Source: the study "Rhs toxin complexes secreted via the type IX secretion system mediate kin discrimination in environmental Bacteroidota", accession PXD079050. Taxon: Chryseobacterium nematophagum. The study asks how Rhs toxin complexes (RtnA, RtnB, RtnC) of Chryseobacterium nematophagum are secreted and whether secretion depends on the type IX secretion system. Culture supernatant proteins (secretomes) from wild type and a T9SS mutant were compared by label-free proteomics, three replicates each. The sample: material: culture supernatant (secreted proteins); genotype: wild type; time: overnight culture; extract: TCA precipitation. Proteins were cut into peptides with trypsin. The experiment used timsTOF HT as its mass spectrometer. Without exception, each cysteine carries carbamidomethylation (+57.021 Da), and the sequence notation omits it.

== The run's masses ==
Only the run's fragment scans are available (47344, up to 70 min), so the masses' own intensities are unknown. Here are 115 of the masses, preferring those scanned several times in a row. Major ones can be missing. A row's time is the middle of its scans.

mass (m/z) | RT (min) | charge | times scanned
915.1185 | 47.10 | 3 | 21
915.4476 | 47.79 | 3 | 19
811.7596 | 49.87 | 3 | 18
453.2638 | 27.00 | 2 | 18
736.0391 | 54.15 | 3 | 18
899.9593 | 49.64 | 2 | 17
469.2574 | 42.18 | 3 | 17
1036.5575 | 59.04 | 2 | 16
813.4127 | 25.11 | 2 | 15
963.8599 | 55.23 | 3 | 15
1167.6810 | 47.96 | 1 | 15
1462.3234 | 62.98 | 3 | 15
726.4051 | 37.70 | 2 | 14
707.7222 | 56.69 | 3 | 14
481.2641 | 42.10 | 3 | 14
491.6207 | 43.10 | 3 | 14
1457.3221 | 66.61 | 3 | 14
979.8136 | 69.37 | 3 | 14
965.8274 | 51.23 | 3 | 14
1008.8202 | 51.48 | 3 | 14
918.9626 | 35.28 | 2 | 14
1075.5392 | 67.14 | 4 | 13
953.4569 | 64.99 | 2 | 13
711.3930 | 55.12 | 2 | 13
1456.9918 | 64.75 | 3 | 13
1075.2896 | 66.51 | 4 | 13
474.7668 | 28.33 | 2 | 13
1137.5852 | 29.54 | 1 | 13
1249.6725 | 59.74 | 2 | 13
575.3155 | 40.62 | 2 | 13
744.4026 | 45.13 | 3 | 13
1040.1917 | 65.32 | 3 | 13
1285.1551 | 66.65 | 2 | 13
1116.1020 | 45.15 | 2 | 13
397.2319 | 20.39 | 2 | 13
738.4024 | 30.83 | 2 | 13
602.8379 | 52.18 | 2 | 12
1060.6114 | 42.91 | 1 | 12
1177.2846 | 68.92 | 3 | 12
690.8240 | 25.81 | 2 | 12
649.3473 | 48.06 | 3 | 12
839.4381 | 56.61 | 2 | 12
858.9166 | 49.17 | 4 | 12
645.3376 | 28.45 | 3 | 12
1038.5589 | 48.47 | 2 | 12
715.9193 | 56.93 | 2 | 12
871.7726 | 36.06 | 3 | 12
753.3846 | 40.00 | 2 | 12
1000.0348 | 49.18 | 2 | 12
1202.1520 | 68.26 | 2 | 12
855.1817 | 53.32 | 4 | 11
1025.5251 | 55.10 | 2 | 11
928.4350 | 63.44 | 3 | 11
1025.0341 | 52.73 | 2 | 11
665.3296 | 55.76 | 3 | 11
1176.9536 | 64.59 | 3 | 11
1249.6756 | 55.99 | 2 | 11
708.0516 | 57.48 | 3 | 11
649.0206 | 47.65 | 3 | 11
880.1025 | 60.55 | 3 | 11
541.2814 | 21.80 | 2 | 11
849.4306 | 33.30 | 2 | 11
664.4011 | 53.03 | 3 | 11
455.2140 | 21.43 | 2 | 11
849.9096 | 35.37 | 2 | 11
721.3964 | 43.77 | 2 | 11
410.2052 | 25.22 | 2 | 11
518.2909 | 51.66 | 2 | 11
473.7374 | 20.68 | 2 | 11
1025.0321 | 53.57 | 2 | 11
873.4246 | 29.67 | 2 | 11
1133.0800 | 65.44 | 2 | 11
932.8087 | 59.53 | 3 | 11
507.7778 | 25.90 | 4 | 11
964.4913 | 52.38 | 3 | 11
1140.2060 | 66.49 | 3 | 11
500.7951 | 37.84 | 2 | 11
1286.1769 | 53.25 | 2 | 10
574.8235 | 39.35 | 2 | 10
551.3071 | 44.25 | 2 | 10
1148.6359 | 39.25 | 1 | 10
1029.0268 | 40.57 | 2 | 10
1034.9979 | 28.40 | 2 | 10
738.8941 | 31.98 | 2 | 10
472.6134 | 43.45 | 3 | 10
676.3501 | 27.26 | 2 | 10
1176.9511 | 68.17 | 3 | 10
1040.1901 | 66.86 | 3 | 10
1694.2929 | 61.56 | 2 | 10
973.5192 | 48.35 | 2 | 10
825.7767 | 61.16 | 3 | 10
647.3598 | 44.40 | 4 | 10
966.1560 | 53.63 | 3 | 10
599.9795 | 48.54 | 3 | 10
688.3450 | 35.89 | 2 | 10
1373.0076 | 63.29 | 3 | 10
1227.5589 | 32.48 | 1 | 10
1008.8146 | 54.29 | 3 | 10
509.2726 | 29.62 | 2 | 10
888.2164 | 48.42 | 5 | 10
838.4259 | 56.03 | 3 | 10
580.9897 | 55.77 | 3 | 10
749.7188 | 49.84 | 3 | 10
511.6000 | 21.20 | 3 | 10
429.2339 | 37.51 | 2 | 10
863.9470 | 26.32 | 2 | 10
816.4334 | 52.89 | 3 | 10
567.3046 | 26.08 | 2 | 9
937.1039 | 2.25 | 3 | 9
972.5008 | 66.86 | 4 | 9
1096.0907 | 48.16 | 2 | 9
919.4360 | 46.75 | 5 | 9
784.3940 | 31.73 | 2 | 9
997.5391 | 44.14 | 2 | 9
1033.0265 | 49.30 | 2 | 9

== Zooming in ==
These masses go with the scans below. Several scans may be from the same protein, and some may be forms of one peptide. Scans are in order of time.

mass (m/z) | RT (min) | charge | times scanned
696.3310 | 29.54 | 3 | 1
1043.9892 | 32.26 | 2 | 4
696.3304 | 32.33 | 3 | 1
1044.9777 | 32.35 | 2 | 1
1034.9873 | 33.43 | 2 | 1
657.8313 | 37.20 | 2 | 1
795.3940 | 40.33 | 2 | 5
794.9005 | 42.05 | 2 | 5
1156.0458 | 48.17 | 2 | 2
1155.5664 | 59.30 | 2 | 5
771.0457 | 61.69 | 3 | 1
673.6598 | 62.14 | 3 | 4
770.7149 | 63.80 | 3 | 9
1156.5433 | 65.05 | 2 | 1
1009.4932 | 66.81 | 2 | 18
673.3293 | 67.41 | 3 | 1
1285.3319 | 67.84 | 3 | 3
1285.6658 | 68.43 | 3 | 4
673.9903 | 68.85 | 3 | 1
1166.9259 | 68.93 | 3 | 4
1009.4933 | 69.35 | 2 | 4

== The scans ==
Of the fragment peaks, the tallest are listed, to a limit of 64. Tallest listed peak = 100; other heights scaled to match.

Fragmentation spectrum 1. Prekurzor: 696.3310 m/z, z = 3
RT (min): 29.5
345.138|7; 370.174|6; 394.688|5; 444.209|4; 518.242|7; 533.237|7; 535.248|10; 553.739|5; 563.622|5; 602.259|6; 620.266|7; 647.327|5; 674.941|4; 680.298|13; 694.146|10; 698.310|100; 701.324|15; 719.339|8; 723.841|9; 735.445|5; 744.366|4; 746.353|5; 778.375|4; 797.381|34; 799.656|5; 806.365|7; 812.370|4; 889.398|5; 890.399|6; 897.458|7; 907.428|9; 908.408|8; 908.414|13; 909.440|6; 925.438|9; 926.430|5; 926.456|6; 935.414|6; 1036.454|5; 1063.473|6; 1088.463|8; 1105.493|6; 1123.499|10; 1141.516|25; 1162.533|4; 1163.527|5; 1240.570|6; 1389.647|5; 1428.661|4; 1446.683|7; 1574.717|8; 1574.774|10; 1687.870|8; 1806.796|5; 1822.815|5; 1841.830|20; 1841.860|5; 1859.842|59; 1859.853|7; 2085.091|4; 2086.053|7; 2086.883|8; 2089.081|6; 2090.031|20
Marked peaks: 698.31: y6; 1859.84: y17; 797.38: y7; 1141.52: y10; 1841.83: y17-H2O; 680.30: y6-H2O; 908.41: y8-NH3; 1123.50: y10-H2O; 535.25: y5; 925.44: y8; 907.43: y8-H2O; 345.14: internal SEQ; 620.27: internal PASNYS; 533.24: internal PASNY; 370.17: internal NPAS; 1240.57: y11; 1036.45: y9-H2O; 1389.65: b13; 1163.53: b11 iso1; 444.21: internal VSEQ; 1162.53: b11
Top candidate: LNPASNYSVSEQVYSTGDR (90%)
Protein: Uncharacterized protein (D1632_05035, A0A3M7LFH3)

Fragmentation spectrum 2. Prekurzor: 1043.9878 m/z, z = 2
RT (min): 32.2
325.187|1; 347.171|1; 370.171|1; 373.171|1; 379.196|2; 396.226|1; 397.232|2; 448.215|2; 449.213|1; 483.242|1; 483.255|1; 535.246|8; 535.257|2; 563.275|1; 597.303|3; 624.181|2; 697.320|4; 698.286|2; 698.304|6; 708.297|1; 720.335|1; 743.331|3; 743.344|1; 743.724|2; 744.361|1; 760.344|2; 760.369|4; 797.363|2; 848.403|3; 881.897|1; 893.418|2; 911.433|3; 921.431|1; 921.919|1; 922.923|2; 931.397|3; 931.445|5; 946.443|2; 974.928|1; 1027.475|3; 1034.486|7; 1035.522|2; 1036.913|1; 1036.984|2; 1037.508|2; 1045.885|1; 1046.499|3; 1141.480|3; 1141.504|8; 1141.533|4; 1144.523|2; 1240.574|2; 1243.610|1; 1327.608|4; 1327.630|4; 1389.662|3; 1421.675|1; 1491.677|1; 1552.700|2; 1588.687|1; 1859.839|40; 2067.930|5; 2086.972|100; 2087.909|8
Same neutral mass as scan 1, at another charge, but 3 min later. Recurring here: scan 1's b13, y5, y6, y7, y10, y11 and y17.
Marked peaks: 2086.97: precursor; 1859.84: y17; 535.25: y5; 1141.50: y10; 698.30: y6; 760.37: b7; 1327.61: y12; 743.33: b7-NH3; 597.30: b6; 1389.66: b13; 379.20: b4-NH3; 797.36: y7; 1144.52: b11-H2O; 1240.57: y11; 1552.70: b14; 448.22: y4; 370.17: internal NPAS; 881.90: y16++; 921.92: y17-NH3++; 921.43: y17-H2O++; 347.17: y3; 483.26: b5; 396.23: b4; 325.19: b3
Top candidate: LNPASNYSVSEQVYSTGDR (99%)
Protein: Uncharacterized protein (D1632_05035, A0A3M7LFH3)

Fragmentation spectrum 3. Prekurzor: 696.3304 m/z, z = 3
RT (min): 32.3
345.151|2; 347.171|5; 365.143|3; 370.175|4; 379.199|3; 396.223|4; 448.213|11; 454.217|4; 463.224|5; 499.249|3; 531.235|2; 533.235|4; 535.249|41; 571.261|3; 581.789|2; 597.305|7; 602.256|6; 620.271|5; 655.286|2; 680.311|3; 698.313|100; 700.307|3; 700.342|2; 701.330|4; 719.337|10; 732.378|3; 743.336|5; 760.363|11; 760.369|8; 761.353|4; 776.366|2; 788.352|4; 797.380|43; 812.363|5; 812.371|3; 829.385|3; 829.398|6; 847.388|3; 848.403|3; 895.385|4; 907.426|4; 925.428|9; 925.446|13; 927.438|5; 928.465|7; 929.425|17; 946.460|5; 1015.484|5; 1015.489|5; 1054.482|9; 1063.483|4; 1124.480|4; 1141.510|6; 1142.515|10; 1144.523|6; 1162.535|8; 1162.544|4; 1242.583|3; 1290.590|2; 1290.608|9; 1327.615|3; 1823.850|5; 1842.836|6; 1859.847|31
Same precursor as scan 1, but 3 min later. Shared peaks include that scan's b11, y5, y6, y7, y8, y10 and y17.
Marked peaks: 698.31: y6; 797.38: y7; 535.25: y5; 1859.85: y17; 929.43: b9-NH3; 925.45: y8; 448.21: y4; 760.36: b7; 1054.48: y9; 1162.54: b11; 597.31: b6; 928.47: b9-H2O; 1144.52: b11-H2O; 1141.51: y10; 1842.84: y17-NH3; 946.46: b9; 620.27: internal PASNYS; 743.34: b7-NH3; 1015.48: b10-H2O; 463.22: y8++; 347.17: y3; 907.43: y8-H2O; 454.22: y8-H2O++; 396.22: b4; 370.18: internal NPAS; 533.24: internal PASNY; 1124.48: y10-NH3; 1327.62: y12; 680.31: y6-H2O; 571.26: y10++; 847.39: b8; 829.39: b8-H2O; 365.14: internal SNY; 379.20: b4-NH3; 1290.59: b12
Top candidate: LNPASNYSVSEQVYSTGDR (99%)
Protein: Uncharacterized protein (D1632_05035, A0A3M7LFH3)

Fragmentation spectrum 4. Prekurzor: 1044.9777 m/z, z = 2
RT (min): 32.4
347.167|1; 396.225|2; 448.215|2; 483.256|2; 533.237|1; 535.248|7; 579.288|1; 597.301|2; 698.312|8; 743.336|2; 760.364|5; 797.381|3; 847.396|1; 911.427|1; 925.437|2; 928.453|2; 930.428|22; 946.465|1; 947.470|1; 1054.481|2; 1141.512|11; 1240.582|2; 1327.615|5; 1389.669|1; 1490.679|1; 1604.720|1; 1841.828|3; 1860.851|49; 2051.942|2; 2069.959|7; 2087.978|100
Marked peaks: 930.43: y17++; 1141.51: y10; 698.31: y6; 535.25: y5; 1327.62: y12; 1841.83: y17-H2O; 797.38: y7; 743.34: b7-H2O; 925.44: y8; 1240.58: y11; 448.22: y4; 1054.48: y9; 1490.68: y13; 1604.72: y14; 347.17: y3; 533.24: internal PASNY
Top candidate: LN[Deamidated]PASNYSVSEQVYSTGDR selected as M+1 (45%); LNPASN[Deamidated]YSVSEQVYSTGDR selected as M+1 (40%)
Protein: Uncharacterized protein (D1632_05035, A0A3M7LFH3)

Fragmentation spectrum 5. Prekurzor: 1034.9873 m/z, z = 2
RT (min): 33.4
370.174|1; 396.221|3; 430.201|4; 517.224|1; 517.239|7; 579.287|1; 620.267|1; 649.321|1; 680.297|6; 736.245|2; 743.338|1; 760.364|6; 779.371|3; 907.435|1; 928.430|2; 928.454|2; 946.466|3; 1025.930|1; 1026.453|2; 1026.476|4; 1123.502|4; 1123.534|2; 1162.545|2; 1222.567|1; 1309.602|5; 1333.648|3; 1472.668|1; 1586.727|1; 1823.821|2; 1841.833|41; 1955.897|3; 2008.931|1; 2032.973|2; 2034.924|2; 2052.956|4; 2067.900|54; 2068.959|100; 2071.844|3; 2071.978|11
Marked peaks: 2068.96: precursor; 1841.83: y17; 517.24: y5; 760.36: b7; 680.30: y6; 1309.60: y12; 1026.48: precursor-NH3++; 1123.50: y10; 430.20: y4; 946.47: b9; 1955.90: y18; 396.22: b4; 779.37: y7; 928.45: b9-H2O; 1823.82: y17-H2O; 1162.55: b11; 620.27: internal PASNYS; 1472.67: y13; 1586.73: y14; 743.34: b7-NH3; 1222.57: y11; 370.17: internal NPAS; 579.29: b6-H2O; 907.44: y8
Top candidate: LNPASNYSVSEQVYST[Dehydrated]GDR (45%); LNPASNYSVSEQVYSTGD[Dehydrated]R (35%); LNPASNYSVSEQVYS[Dehydrated]TGDR (10%)
These differ only in where the modification sits.
Protein: Uncharacterized protein (D1632_05035, A0A3M7LFH3)

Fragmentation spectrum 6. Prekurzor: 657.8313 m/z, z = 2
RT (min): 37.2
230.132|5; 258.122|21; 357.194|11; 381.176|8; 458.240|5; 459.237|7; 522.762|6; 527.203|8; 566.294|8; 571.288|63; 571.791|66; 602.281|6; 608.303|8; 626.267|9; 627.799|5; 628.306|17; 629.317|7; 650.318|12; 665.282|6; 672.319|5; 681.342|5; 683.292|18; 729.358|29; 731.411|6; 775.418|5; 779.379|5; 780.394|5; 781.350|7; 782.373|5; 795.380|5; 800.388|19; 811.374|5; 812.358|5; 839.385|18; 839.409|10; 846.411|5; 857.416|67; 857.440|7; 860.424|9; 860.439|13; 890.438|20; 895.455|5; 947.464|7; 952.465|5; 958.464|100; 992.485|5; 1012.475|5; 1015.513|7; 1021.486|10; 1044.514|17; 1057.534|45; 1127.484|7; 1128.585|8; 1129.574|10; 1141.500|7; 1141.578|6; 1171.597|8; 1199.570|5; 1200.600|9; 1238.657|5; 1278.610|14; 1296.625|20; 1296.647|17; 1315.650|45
Marked peaks: 958.46: y10; 857.42: y9; 571.29: y5; 1057.53: y11; 729.36: y7; 258.12: b2; 800.39: y8; 628.31: y6; 357.19: b3; 839.41: y9-H2O; 1021.49: b11; 1128.59: y12; 782.37: y8-H2O; 458.24: b4; 230.13: a2
Top candidate: WAVTGATGGGYFK (99%)
Protein: Uncharacterized protein (D1632_05035, A0A3M7LFH3)

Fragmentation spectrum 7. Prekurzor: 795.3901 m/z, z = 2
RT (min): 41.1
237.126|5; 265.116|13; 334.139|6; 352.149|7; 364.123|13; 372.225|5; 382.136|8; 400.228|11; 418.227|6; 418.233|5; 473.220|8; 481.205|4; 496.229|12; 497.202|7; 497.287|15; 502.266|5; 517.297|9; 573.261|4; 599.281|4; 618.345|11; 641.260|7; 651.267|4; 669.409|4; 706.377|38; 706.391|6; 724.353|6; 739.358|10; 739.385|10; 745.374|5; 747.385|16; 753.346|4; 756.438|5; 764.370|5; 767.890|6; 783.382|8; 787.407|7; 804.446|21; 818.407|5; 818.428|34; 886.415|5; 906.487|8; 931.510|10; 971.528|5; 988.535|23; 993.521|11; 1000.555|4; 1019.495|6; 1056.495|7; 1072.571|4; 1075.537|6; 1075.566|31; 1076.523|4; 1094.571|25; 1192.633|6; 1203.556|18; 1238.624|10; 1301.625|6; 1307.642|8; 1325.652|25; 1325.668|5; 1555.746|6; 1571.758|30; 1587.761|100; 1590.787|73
Marked peaks: 818.43: y8; 1075.57: y11; 1325.65: y13; 988.54: y10; 747.39: y7; 265.12: b2; 618.35: y6; 1238.62: y12; 931.51: y9; 517.30: y5; 1307.64: y13-H2O; 497.20: b4-H2O; 641.26: b6-H2O; 352.15: b3; 334.14: b3-H2O; 418.23: y4; 237.13: a2
Top candidate: TYSYSGLAQ[Deamidated]TVVDGK (99%)
Protein: Uncharacterized protein (D1632_05035, A0A3M7LFH3)

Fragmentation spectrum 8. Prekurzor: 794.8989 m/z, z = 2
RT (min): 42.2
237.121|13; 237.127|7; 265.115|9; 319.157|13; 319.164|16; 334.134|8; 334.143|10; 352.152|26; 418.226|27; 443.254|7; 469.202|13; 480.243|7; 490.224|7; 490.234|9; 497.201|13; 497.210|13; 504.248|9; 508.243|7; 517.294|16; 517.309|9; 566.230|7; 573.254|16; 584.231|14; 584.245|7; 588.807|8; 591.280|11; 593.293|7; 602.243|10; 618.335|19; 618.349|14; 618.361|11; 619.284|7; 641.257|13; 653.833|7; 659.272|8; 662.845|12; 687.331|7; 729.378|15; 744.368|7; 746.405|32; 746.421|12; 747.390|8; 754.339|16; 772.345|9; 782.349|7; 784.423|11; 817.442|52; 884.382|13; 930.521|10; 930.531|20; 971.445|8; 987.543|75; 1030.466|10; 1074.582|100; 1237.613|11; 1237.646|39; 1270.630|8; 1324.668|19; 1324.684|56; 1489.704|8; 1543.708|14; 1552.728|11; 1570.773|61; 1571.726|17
Relative to scan 7, this peptide measures about 0.98 Da lighter. Shared peaks include that scan's b2, b3, y4, y5 and y6. Moved by the same mass: scan 7's y7 to 746.41, y8 to 817.44, y9 to 930.52, y10 to 987.54, y11 to 1074.58.
Marked peaks: 1074.58: y11; 987.54: y10; 817.44: y8; 1237.65: y12; 746.41: y7; 418.23: y4; 352.15: b3; 1324.67: y13; 517.29: y5; 319.16: y3; 754.34: b7-H2O; 729.38: y7-NH3; 584.23: b5-H2O; 618.35: y6; 237.12: a2; 497.20: b4-H2O; 641.26: b6-H2O; 662.85: y13++; 602.24: b5; 334.14: b3-H2O; 930.52: y9; 772.35: b7; 265.12: b2; 1270.63: b12; 971.45: b9; 659.27: b6; 744.37: y14++; 653.83: y13-H2O++
Top candidate: TYSYSGLAQTVVDGK (99%)
Protein: Uncharacterized protein (D1632_05035, A0A3M7LFH3)

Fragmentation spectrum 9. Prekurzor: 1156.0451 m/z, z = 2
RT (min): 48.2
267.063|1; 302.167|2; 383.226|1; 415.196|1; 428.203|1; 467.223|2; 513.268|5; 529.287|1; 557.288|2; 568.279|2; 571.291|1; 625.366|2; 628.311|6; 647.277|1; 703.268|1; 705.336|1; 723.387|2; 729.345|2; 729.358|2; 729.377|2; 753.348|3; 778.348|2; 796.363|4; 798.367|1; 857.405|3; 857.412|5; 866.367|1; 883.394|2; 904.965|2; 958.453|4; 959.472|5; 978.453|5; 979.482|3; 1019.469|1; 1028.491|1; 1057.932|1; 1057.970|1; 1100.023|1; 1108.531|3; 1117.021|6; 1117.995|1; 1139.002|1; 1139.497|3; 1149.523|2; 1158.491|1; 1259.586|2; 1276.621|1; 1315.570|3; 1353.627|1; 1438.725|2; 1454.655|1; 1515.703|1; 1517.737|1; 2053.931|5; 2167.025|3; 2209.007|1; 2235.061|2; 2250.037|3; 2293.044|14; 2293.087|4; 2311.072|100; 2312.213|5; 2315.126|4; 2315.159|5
Marked peaks: 628.31: y6; 857.41: y9; 958.45: y10; 796.36: b7; 568.28: b5; 2235.06: y21-H2O; 778.35: b7-H2O; 883.39: b8; 729.36: y7; 866.37: b8-NH3; 571.29: y5
Top candidate: GSIFYNNSLWAVTGATGGGYFK selected as M+1 (35%); none of these (65%)
Protein: Uncharacterized protein (D1632_05035, A0A3M7LFH3), if the peptide is right

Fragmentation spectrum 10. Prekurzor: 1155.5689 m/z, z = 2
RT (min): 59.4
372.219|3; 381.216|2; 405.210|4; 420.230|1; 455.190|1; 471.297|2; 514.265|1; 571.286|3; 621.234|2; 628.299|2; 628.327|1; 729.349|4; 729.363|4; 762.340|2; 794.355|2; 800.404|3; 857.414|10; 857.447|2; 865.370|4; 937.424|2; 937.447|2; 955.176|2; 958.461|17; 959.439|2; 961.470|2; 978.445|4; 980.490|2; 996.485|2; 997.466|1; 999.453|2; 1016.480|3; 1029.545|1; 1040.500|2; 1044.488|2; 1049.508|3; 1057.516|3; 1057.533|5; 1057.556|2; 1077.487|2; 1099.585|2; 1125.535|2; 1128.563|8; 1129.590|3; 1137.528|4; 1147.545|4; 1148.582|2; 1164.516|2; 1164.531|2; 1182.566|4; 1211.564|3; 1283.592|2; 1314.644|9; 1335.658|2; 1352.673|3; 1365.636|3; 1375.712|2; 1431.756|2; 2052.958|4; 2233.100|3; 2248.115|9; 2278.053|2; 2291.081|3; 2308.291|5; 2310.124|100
Compared with scan 6, the neutral mass is about 995.48 Da heavier. The peaks in common include that scan's y5, y6, y7, y8, y9, y10, y11 and y12. Moved by the same mass: scan 6's b3 to 1352.67 (b12 here).
Marked peaks: 2310.12: precursor; 958.46: y10; 857.41: y9; 1314.64: y13; 1128.56: y12; 1057.53: y11; 1182.57: b10; 729.36: y7; 405.21: b4; 865.37: b8-H2O; 2052.96: y19; 571.29: y5; 1352.67: b12; 800.40: y8; 1164.53: b10-H2O; 628.30: y6; 1040.50: y11-NH3; 996.49: b9; 1335.66: b12-NH3; 514.27: y4
Top candidate: GSIFYNNSLWAVTGATGGGYFK (99%)
Protein: Uncharacterized protein (D1632_05035, A0A3M7LFH3)

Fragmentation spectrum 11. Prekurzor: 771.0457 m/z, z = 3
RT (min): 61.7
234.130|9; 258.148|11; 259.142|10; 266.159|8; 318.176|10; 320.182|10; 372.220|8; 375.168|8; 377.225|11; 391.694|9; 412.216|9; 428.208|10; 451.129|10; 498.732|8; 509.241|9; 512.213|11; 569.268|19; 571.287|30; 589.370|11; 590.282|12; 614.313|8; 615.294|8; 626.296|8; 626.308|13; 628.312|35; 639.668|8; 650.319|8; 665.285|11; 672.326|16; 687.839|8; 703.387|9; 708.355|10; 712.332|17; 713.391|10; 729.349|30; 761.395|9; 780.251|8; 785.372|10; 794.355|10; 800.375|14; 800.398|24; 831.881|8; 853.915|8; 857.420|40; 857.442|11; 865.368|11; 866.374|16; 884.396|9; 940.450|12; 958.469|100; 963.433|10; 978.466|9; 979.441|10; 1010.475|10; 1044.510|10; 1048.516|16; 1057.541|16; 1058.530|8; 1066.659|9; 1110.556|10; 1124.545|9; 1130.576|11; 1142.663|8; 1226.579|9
Marked peaks: 958.47: y10; 857.42: y9; 628.31: y6; 571.29: y5; 800.40: y8; 712.33: y7-NH3; 866.37: b8-NH3; 1057.54: y11; 940.45: y10-H2O; 258.15: b3; 1110.56: y12-H2O; 391.69: y8-H2O++; 978.47: b9-H2O
Top candidate: GSIFYNNSLWAVTGATGGGYFK selected as M+1 (50%); GSIFYN[Deamidated]NSLWAVTGATGGGYFK (20%); GSIFYNN[Deamidated]SLWAVTGATGGGYFK (15%); none of these (15%)
Protein: Uncharacterized protein (D1632_05035, A0A3M7LFH3)

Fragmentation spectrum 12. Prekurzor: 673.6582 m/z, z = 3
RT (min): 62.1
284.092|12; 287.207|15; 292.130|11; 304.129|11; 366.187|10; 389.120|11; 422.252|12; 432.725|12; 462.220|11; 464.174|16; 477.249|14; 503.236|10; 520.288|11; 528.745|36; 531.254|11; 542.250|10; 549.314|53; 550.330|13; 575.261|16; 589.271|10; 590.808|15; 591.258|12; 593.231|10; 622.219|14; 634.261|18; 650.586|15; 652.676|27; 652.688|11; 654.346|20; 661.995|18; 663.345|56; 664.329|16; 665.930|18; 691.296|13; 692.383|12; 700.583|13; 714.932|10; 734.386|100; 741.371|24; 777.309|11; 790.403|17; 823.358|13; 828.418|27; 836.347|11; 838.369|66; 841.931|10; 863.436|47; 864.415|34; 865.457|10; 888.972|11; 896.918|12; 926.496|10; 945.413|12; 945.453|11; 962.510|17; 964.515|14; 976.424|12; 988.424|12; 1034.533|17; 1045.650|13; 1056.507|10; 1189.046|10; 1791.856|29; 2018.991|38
Marked peaks: 734.39: y7; 838.37: b7; 663.35: y6; 549.31: y5; 863.44: y8; 962.51: y9; 464.17: b4; 590.81: y11++; 691.30: b6; 284.09: b3-NH3
Top candidate: NDAYQVFFAVEANGAFVR selected as M+1 (25%); NDAYQ[Deamidated]VFFAVEANGAFVR (10%); none of these (65%)
Protein: Uncharacterized protein (D1632_05035, A0A3M7LFH3), if the peptide is right

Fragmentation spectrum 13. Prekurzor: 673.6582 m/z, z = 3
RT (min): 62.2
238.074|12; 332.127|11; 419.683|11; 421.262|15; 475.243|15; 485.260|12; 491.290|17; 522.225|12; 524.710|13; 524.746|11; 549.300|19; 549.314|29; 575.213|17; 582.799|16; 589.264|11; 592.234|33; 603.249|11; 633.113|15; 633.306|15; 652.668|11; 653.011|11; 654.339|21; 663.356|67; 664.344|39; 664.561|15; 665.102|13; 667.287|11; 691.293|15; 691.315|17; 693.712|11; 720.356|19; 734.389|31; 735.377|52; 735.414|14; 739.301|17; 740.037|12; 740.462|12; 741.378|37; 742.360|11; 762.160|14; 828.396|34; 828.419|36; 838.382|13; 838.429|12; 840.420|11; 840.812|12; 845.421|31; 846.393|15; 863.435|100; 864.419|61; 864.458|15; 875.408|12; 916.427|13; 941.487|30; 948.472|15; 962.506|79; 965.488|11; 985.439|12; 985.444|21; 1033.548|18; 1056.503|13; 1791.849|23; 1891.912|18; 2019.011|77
Marked peaks: 863.44: y8; 962.51: y9; 663.36: y6; 664.34: y12++; 592.23: b5; 845.42: y8-H2O; 734.39: y7; 549.31: y5; 1033.55: y10; 575.21: b5-NH3; 691.32: b6; 421.26: y3; 838.38: b7; 985.44: b8
Top candidate: NDAYQVFFAVEANGAFVR selected as M+1 (85%); none of these (15%)
Protein: Uncharacterized protein (D1632_05035, A0A3M7LFH3)

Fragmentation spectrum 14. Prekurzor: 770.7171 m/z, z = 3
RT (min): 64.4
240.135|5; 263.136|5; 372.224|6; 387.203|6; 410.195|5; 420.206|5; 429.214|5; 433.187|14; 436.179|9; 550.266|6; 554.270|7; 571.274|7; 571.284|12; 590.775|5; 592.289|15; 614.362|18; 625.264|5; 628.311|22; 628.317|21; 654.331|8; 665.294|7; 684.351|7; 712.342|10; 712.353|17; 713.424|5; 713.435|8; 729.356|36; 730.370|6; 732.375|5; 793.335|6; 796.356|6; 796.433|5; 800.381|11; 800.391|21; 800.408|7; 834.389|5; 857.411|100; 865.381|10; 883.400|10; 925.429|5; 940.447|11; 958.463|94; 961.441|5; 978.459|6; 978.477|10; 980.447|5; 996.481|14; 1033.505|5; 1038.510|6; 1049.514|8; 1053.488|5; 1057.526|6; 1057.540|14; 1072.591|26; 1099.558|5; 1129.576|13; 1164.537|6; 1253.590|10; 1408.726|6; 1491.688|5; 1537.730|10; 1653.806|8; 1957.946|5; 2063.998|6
The same neutral mass as scan 10, at another charge, but 5 min later. Shared peaks include scan 10's b9, y5, y6, y7, y8, y9, y10 and y11.
Marked peaks: 857.41: y9; 958.46: y10; 729.36: y7; 628.31: y6; 800.39: y8; 996.48: b9; 571.28: y5; 940.45: y10-H2O; 865.38: b8-H2O; 1253.59: b11; 883.40: b8; 712.34: y7-NH3; 978.48: b9-H2O; 554.27: y5-NH3; 665.29: b6-NH3; 796.36: b7; 1164.54: b10-H2O; 1057.53: y11; 550.27: b5-H2O; 387.20: b4-H2O; 429.21: y9++; 420.21: y9-H2O++; 240.14: b3-H2O
Top candidate: GSIFYNNSLWAVTGATGGGYFK (90%)
Protein: Uncharacterized protein (D1632_05035, A0A3M7LFH3)

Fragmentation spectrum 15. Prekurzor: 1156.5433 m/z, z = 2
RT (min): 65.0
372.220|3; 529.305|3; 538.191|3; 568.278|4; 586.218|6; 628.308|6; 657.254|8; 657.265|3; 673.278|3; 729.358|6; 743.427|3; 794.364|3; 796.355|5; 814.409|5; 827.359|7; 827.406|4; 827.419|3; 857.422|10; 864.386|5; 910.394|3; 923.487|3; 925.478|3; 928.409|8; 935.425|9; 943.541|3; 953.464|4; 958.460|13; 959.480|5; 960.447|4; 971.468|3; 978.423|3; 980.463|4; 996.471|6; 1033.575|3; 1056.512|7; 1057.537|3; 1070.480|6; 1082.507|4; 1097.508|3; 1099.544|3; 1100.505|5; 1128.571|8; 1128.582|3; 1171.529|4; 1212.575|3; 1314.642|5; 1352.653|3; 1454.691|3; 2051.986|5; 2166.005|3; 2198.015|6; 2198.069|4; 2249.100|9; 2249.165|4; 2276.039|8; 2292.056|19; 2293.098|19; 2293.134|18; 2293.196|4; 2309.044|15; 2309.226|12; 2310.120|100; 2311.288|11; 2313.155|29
Marked peaks: 958.46: y10; 857.42: y9; 1128.57: y12; 729.36: y7; 628.31: y6; 1314.64: y13; 864.39: y17-NH3++; 568.28: b5; 1057.54: y11; 2166.01: b21
Top candidate: GSIFYN[Deamidated]N[Deamidated]SLWAVTGATGGGYFK (30%); GSIFYN[Deamidated]NSLWAVTGATGGGYFK selected as M+1 (30%); GSIFYNN[Deamidated]SLWAVTGATGGGYFK selected as M+1 (25%)
Either deamidation, or the instrument picked a heavier isotope.
Protein: Uncharacterized protein (D1632_05035, A0A3M7LFH3)

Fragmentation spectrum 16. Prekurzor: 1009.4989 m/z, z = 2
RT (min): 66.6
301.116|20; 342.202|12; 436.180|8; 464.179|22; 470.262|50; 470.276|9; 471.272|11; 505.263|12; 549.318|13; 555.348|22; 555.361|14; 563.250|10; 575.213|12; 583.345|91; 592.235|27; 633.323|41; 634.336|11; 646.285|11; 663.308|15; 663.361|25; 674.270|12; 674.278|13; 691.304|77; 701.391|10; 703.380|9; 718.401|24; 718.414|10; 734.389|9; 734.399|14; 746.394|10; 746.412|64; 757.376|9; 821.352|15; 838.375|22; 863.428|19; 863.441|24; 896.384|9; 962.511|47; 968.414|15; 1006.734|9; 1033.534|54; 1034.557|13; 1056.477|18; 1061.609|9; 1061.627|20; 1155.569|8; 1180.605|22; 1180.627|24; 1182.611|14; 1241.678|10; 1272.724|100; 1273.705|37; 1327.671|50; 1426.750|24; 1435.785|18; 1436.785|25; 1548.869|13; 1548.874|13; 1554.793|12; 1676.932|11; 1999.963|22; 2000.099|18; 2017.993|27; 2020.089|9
Marked peaks: 691.30: b6; 1033.53: y10; 1327.67: y12; 962.51: y9; 592.24: b5; 2017.99: precursor; 663.36: y6; 1426.75: y13; 863.44: y8; 1180.61: y11; 838.38: b7; 464.18: b4; 301.12: b3; 1056.48: b9; 821.35: b7-NH3; 663.31: a6; 968.41: b8-NH3; 734.40: y7; 674.28: b6-NH3; 549.32: y5; 1554.79: y14; 575.21: b5-NH3; 1155.57: b10; 436.18: a4
Top candidate: NDAYQVFFAVEANGAFVR (99%)
Protein: Uncharacterized protein (D1632_05035, A0A3M7LFH3)

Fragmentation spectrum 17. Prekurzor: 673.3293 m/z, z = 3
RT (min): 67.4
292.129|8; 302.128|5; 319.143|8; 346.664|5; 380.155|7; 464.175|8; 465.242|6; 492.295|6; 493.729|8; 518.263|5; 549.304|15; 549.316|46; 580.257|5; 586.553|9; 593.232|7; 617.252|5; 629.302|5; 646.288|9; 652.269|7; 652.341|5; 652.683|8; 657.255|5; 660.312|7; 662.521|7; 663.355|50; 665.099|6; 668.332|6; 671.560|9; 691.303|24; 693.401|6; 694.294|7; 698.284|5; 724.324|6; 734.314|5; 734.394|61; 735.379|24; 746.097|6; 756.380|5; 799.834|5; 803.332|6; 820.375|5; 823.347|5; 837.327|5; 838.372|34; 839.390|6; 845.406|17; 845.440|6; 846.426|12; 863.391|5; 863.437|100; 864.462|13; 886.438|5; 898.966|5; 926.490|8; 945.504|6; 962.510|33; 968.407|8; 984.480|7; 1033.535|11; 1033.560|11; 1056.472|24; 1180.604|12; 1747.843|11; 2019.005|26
The same neutral mass as scan 16, in a different charge state. Shared peaks include scan 16's b9, y5, y6, y7, y8, y9, y10 and y11.
Marked peaks: 863.44: y8; 734.39: y7; 663.36: y6; 549.32: y5; 838.37: b7; 962.51: y9; 1056.47: b9; 691.30: b6; 1180.60: y11; 846.43: y8-NH3; 1033.54: y10; 464.18: b4; 292.13: internal YQ; 968.41: b8-NH3; 492.30: y4; 845.44: y8-H2O; 820.38: b7-H2O; 886.44: y16-NH3++
Top candidate: NDAYQVFFAVEANGAFVR (99%)
Protein: Uncharacterized protein (D1632_05035, A0A3M7LFH3)

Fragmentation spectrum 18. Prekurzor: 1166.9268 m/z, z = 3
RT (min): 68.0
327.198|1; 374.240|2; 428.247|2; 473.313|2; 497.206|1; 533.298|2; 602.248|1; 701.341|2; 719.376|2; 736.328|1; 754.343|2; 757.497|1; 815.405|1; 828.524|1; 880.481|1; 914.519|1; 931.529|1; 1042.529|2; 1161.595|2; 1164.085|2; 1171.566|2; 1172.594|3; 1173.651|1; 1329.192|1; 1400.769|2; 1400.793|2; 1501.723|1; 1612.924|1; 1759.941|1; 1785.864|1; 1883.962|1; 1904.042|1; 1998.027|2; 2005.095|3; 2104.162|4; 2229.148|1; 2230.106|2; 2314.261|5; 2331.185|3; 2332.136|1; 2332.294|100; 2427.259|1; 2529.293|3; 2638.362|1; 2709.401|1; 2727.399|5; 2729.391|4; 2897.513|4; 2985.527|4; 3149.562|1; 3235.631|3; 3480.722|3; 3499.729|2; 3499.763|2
Relative to scan 8, this peptide measures about 1909.98 Da heavier. Recurring here: that scan's b5. Shifted by that mass: that scan's y3 to 2229.15 (y20 here), y5 to 2427.26 (y22 here), y8 to 2727.40 (y25 here), y10 to 2897.51 (y27 here).
Marked peaks: 2727.40: y25; 2897.51: y27; 1172.59: y10; 1171.57: b11; 1164.09: b22++; 533.30: y5; 754.34: b7-H2O; 1998.03: b19; 1501.72: y13; 497.21: b4-H2O; 2427.26: y22; 2638.36: y24-H2O; 2709.40: y25-H2O; 880.48: y8; 2229.15: y20; 602.25: b5; 1785.86: b17
Top candidate: TYSYSGLAQTVVDGKNTLVLDTEYAYIALSDK (90%)
Protein: Uncharacterized protein (D1632_05035, A0A3M7LFH3)
Likely also present: NLVTGAYLVNITDEAGKVVLNK, charge 2, m/z 1166.15; its peaks: 374.24: y3; 473.31: y4; 719.38: b7; 757.50: y7; 931.53: b9; 1173.65: y11; 1612.92: y15; 2005.10: y19; 2104.16: y20

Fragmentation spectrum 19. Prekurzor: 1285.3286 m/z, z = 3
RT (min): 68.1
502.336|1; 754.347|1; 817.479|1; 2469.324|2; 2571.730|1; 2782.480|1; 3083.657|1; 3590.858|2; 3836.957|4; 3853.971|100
Marked peaks: 3853.97: precursor; 2469.32: y23; 502.34: y5; 817.48: y8; 754.35: b7-H2O; 2782.48: y26
Top candidate: TYSYSGLAQTVVDGKNTLVLDTEYAYIALSDKGVAK (60%); none of these (40%)
Protein: Uncharacterized protein (D1632_05035, A0A3M7LFH3), if the peptide is right

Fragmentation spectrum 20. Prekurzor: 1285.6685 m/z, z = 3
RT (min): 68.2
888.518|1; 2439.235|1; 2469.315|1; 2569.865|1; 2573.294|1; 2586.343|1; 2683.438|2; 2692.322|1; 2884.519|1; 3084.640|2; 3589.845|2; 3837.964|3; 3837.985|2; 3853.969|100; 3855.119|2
Marked peaks: 3853.97: precursor; 3589.85: y34; 2683.44: y25; 2469.32: y23; 888.52: y9; 2439.24: b23-NH3
Top candidate: TYSYSGLAQTVVDGKNTLVLDTEYAYIALSDKGVAK selected as M+1 (55%); none of these (45%)
Protein: Uncharacterized protein (D1632_05035, A0A3M7LFH3), if the peptide is right

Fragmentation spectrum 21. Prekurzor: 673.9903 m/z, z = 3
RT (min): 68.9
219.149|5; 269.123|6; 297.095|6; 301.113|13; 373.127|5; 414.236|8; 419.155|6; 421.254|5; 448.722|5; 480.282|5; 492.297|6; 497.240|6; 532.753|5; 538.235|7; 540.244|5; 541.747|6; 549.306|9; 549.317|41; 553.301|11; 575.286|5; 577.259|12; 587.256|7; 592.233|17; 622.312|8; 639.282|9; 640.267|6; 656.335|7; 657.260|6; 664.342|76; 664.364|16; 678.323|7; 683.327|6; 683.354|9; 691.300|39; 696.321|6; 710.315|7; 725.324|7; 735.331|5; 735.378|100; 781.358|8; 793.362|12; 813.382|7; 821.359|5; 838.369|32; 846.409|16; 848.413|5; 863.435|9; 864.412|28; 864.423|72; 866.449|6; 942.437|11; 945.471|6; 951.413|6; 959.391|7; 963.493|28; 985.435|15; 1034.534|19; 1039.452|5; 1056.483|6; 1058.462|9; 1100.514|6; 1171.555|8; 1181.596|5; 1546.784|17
Marked peaks: 735.38: y7; 664.34: y6; 864.42: y8; 549.32: y5; 691.30: b6; 838.37: b7; 963.49: y9; 1034.53: y10; 592.23: b5; 846.41: y8-H2O; 985.44: b8; 301.11: b3; 656.34: y12-NH3++; 945.47: y9-H2O; 1056.48: b9; 492.30: y4; 1181.60: y11; 421.25: y3; 821.36: b7-NH3; 1039.45: b9-NH3
Top candidate: NDAYQVFFAVEAN[Deamidated]GAFVR selected as M+1 (90%)
Protein: Uncharacterized protein (D1632_05035, A0A3M7LFH3)

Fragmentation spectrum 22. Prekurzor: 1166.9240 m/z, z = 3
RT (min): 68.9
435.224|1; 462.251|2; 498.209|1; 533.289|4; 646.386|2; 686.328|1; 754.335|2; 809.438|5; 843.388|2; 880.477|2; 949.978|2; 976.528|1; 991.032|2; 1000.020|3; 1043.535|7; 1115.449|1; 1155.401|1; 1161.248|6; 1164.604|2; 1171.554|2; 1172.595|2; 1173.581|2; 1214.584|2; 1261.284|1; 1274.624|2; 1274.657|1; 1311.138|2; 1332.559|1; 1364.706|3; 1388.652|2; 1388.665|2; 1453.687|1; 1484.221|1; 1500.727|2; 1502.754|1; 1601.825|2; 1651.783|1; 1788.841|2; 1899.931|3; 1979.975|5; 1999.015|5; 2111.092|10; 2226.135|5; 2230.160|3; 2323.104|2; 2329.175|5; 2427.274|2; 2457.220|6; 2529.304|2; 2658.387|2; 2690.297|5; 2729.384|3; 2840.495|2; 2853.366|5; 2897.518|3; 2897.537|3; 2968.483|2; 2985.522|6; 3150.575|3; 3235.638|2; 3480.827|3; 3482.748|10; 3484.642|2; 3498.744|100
Same precursor as scan 18. Shared peaks include that scan's b11, y5, y8, y10, y22 and y27.
Marked peaks: 3498.74: precursor; 2111.09: b20; 1043.54: y9; 1161.25: precursor-NH3+++; 2690.30: b25; 2226.14: b21; 809.44: y7; 2853.37: b26; 1979.98: b19-H2O; 533.29: y5; 2897.52: y27; 3150.58: b29; 1388.65: y12; 754.34: b7-H2O; 2427.27: y22; 1171.55: b11; 949.98: b18++; 1164.60: y21++; 1172.60: y10; 2840.50: y26; 843.39: b8; 880.48: y8; 462.25: y4; 646.39: y6; 686.33: y12-NH3++
Top candidate: TYSYSGLAQTVVDGKNTLVLDTEYAYIALSDK (99%)
Protein: Uncharacterized protein (D1632_05035, A0A3M7LFH3)

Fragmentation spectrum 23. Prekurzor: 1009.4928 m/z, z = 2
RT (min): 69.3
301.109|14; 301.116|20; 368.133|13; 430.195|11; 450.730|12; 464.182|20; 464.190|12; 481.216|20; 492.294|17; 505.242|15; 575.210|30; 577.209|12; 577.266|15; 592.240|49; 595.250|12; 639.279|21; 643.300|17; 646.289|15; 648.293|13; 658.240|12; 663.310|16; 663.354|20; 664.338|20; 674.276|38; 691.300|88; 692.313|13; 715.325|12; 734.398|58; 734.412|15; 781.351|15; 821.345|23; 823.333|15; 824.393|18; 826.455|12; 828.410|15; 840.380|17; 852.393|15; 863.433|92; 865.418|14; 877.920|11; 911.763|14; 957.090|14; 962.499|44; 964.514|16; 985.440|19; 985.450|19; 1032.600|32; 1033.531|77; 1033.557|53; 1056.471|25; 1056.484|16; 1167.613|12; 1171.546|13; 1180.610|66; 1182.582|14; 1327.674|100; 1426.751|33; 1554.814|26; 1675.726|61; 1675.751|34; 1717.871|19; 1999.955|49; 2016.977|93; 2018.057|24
The same neutral mass as scan 17, in a different charge state, but 2 min later. Recurring here: scan 17's b9, y4, y6, y7, y8, y9, y10 and y11.
Marked peaks: 1327.67: y12; 863.43: y8; 691.30: b6; 1033.53: y10; 1180.61: y11; 734.40: y7; 592.24: b5; 962.50: y9; 674.28: b6-NH3; 1426.75: y13; 575.21: b5-NH3; 1554.81: y14; 821.35: b7-NH3; 664.34: y12++; 464.18: b4; 301.12: b3; 663.35: y6; 1717.87: y15; 985.44: b8; 492.29: y4; 1056.48: b9; 663.31: a6
Top candidate: NDAYQVFFAVEANGAFVR (99%)
Protein: Uncharacterized protein (D1632_05035, A0A3M7LFH3)

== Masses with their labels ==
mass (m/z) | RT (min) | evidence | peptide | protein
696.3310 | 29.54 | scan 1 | LNPASNYSVSEQVYSTGDR | Uncharacterized protein (A0A3M7LFH3)
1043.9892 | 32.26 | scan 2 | LNPASNYSVSEQVYSTGDR | Uncharacterized protein (A0A3M7LFH3)
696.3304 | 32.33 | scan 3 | LNPASNYSVSEQVYSTGDR | Uncharacterized protein (A0A3M7LFH3)
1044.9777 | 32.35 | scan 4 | LN[Deamidated]PASNYSVSEQVYSTGDR selected as M+1 (uncertain) | Uncharacterized protein (A0A3M7LFH3)
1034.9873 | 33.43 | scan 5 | LNPASNYSVSEQVYST[Dehydrated]GDR (site uncertain) | Uncharacterized protein (A0A3M7LFH3)
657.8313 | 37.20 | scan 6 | WAVTGATGGGYFK | Uncharacterized protein (A0A3M7LFH3)
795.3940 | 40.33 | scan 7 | TYSYSGLAQ[Deamidated]TVVDGK | Uncharacterized protein (A0A3M7LFH3)
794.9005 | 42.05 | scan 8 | TYSYSGLAQTVVDGK | Uncharacterized protein (A0A3M7LFH3)
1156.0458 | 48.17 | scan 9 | GSIFYNNSLWAVTGATGGGYFK selected as M+1 (only a guess) | Uncharacterized protein (A0A3M7LFH3), if the peptide is right
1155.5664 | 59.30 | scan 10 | GSIFYNNSLWAVTGATGGGYFK | Uncharacterized protein (A0A3M7LFH3)
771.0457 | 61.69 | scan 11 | GSIFYNNSLWAVTGATGGGYFK selected as M+1 (modification uncertain) | Uncharacterized protein (A0A3M7LFH3)
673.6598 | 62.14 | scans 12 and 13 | NDAYQVFFAVEANGAFVR selected as M+1 | Uncharacterized protein (A0A3M7LFH3)
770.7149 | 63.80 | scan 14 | GSIFYNNSLWAVTGATGGGYFK | Uncharacterized protein (A0A3M7LFH3)
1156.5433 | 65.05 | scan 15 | GSIFYN[Deamidated]N[Deamidated]SLWAVTGATGGGYFK (uncertain) | Uncharacterized protein (A0A3M7LFH3)
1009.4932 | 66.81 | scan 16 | NDAYQVFFAVEANGAFVR | Uncharacterized protein (A0A3M7LFH3)
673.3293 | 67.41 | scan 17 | NDAYQVFFAVEANGAFVR | Uncharacterized protein (A0A3M7LFH3)
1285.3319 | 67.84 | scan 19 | TYSYSGLAQTVVDGKNTLVLDTEYAYIALSDKGVAK (uncertain) | Uncharacterized protein (A0A3M7LFH3), if the peptide is right
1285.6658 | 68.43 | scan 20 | TYSYSGLAQTVVDGKNTLVLDTEYAYIALSDKGVAK selected as M+1 (uncertain) | Uncharacterized protein (A0A3M7LFH3), if the peptide is right
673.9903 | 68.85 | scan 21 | NDAYQVFFAVEAN[Deamidated]GAFVR selected as M+1 | Uncharacterized protein (A0A3M7LFH3)
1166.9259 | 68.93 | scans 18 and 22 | TYSYSGLAQTVVDGKNTLVLDTEYAYIALSDK | Uncharacterized protein (A0A3M7LFH3)
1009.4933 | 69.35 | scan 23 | NDAYQVFFAVEANGAFVR | Uncharacterized protein (A0A3M7LFH3)

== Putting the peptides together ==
- Scans 1, 2, 3, 4, 5, 6, 7, 8, 10, 11, 13, 14, 15, 16, 17, 18, 21, 22 and 23: 6 peptides of Uncharacterized protein (D1632_05035, A0A3M7LFH3). These scans cover residues 528-568, 575-592 and 603-634 of its 733 residues. Scans 9, 12, 19 and 20 may belong here too.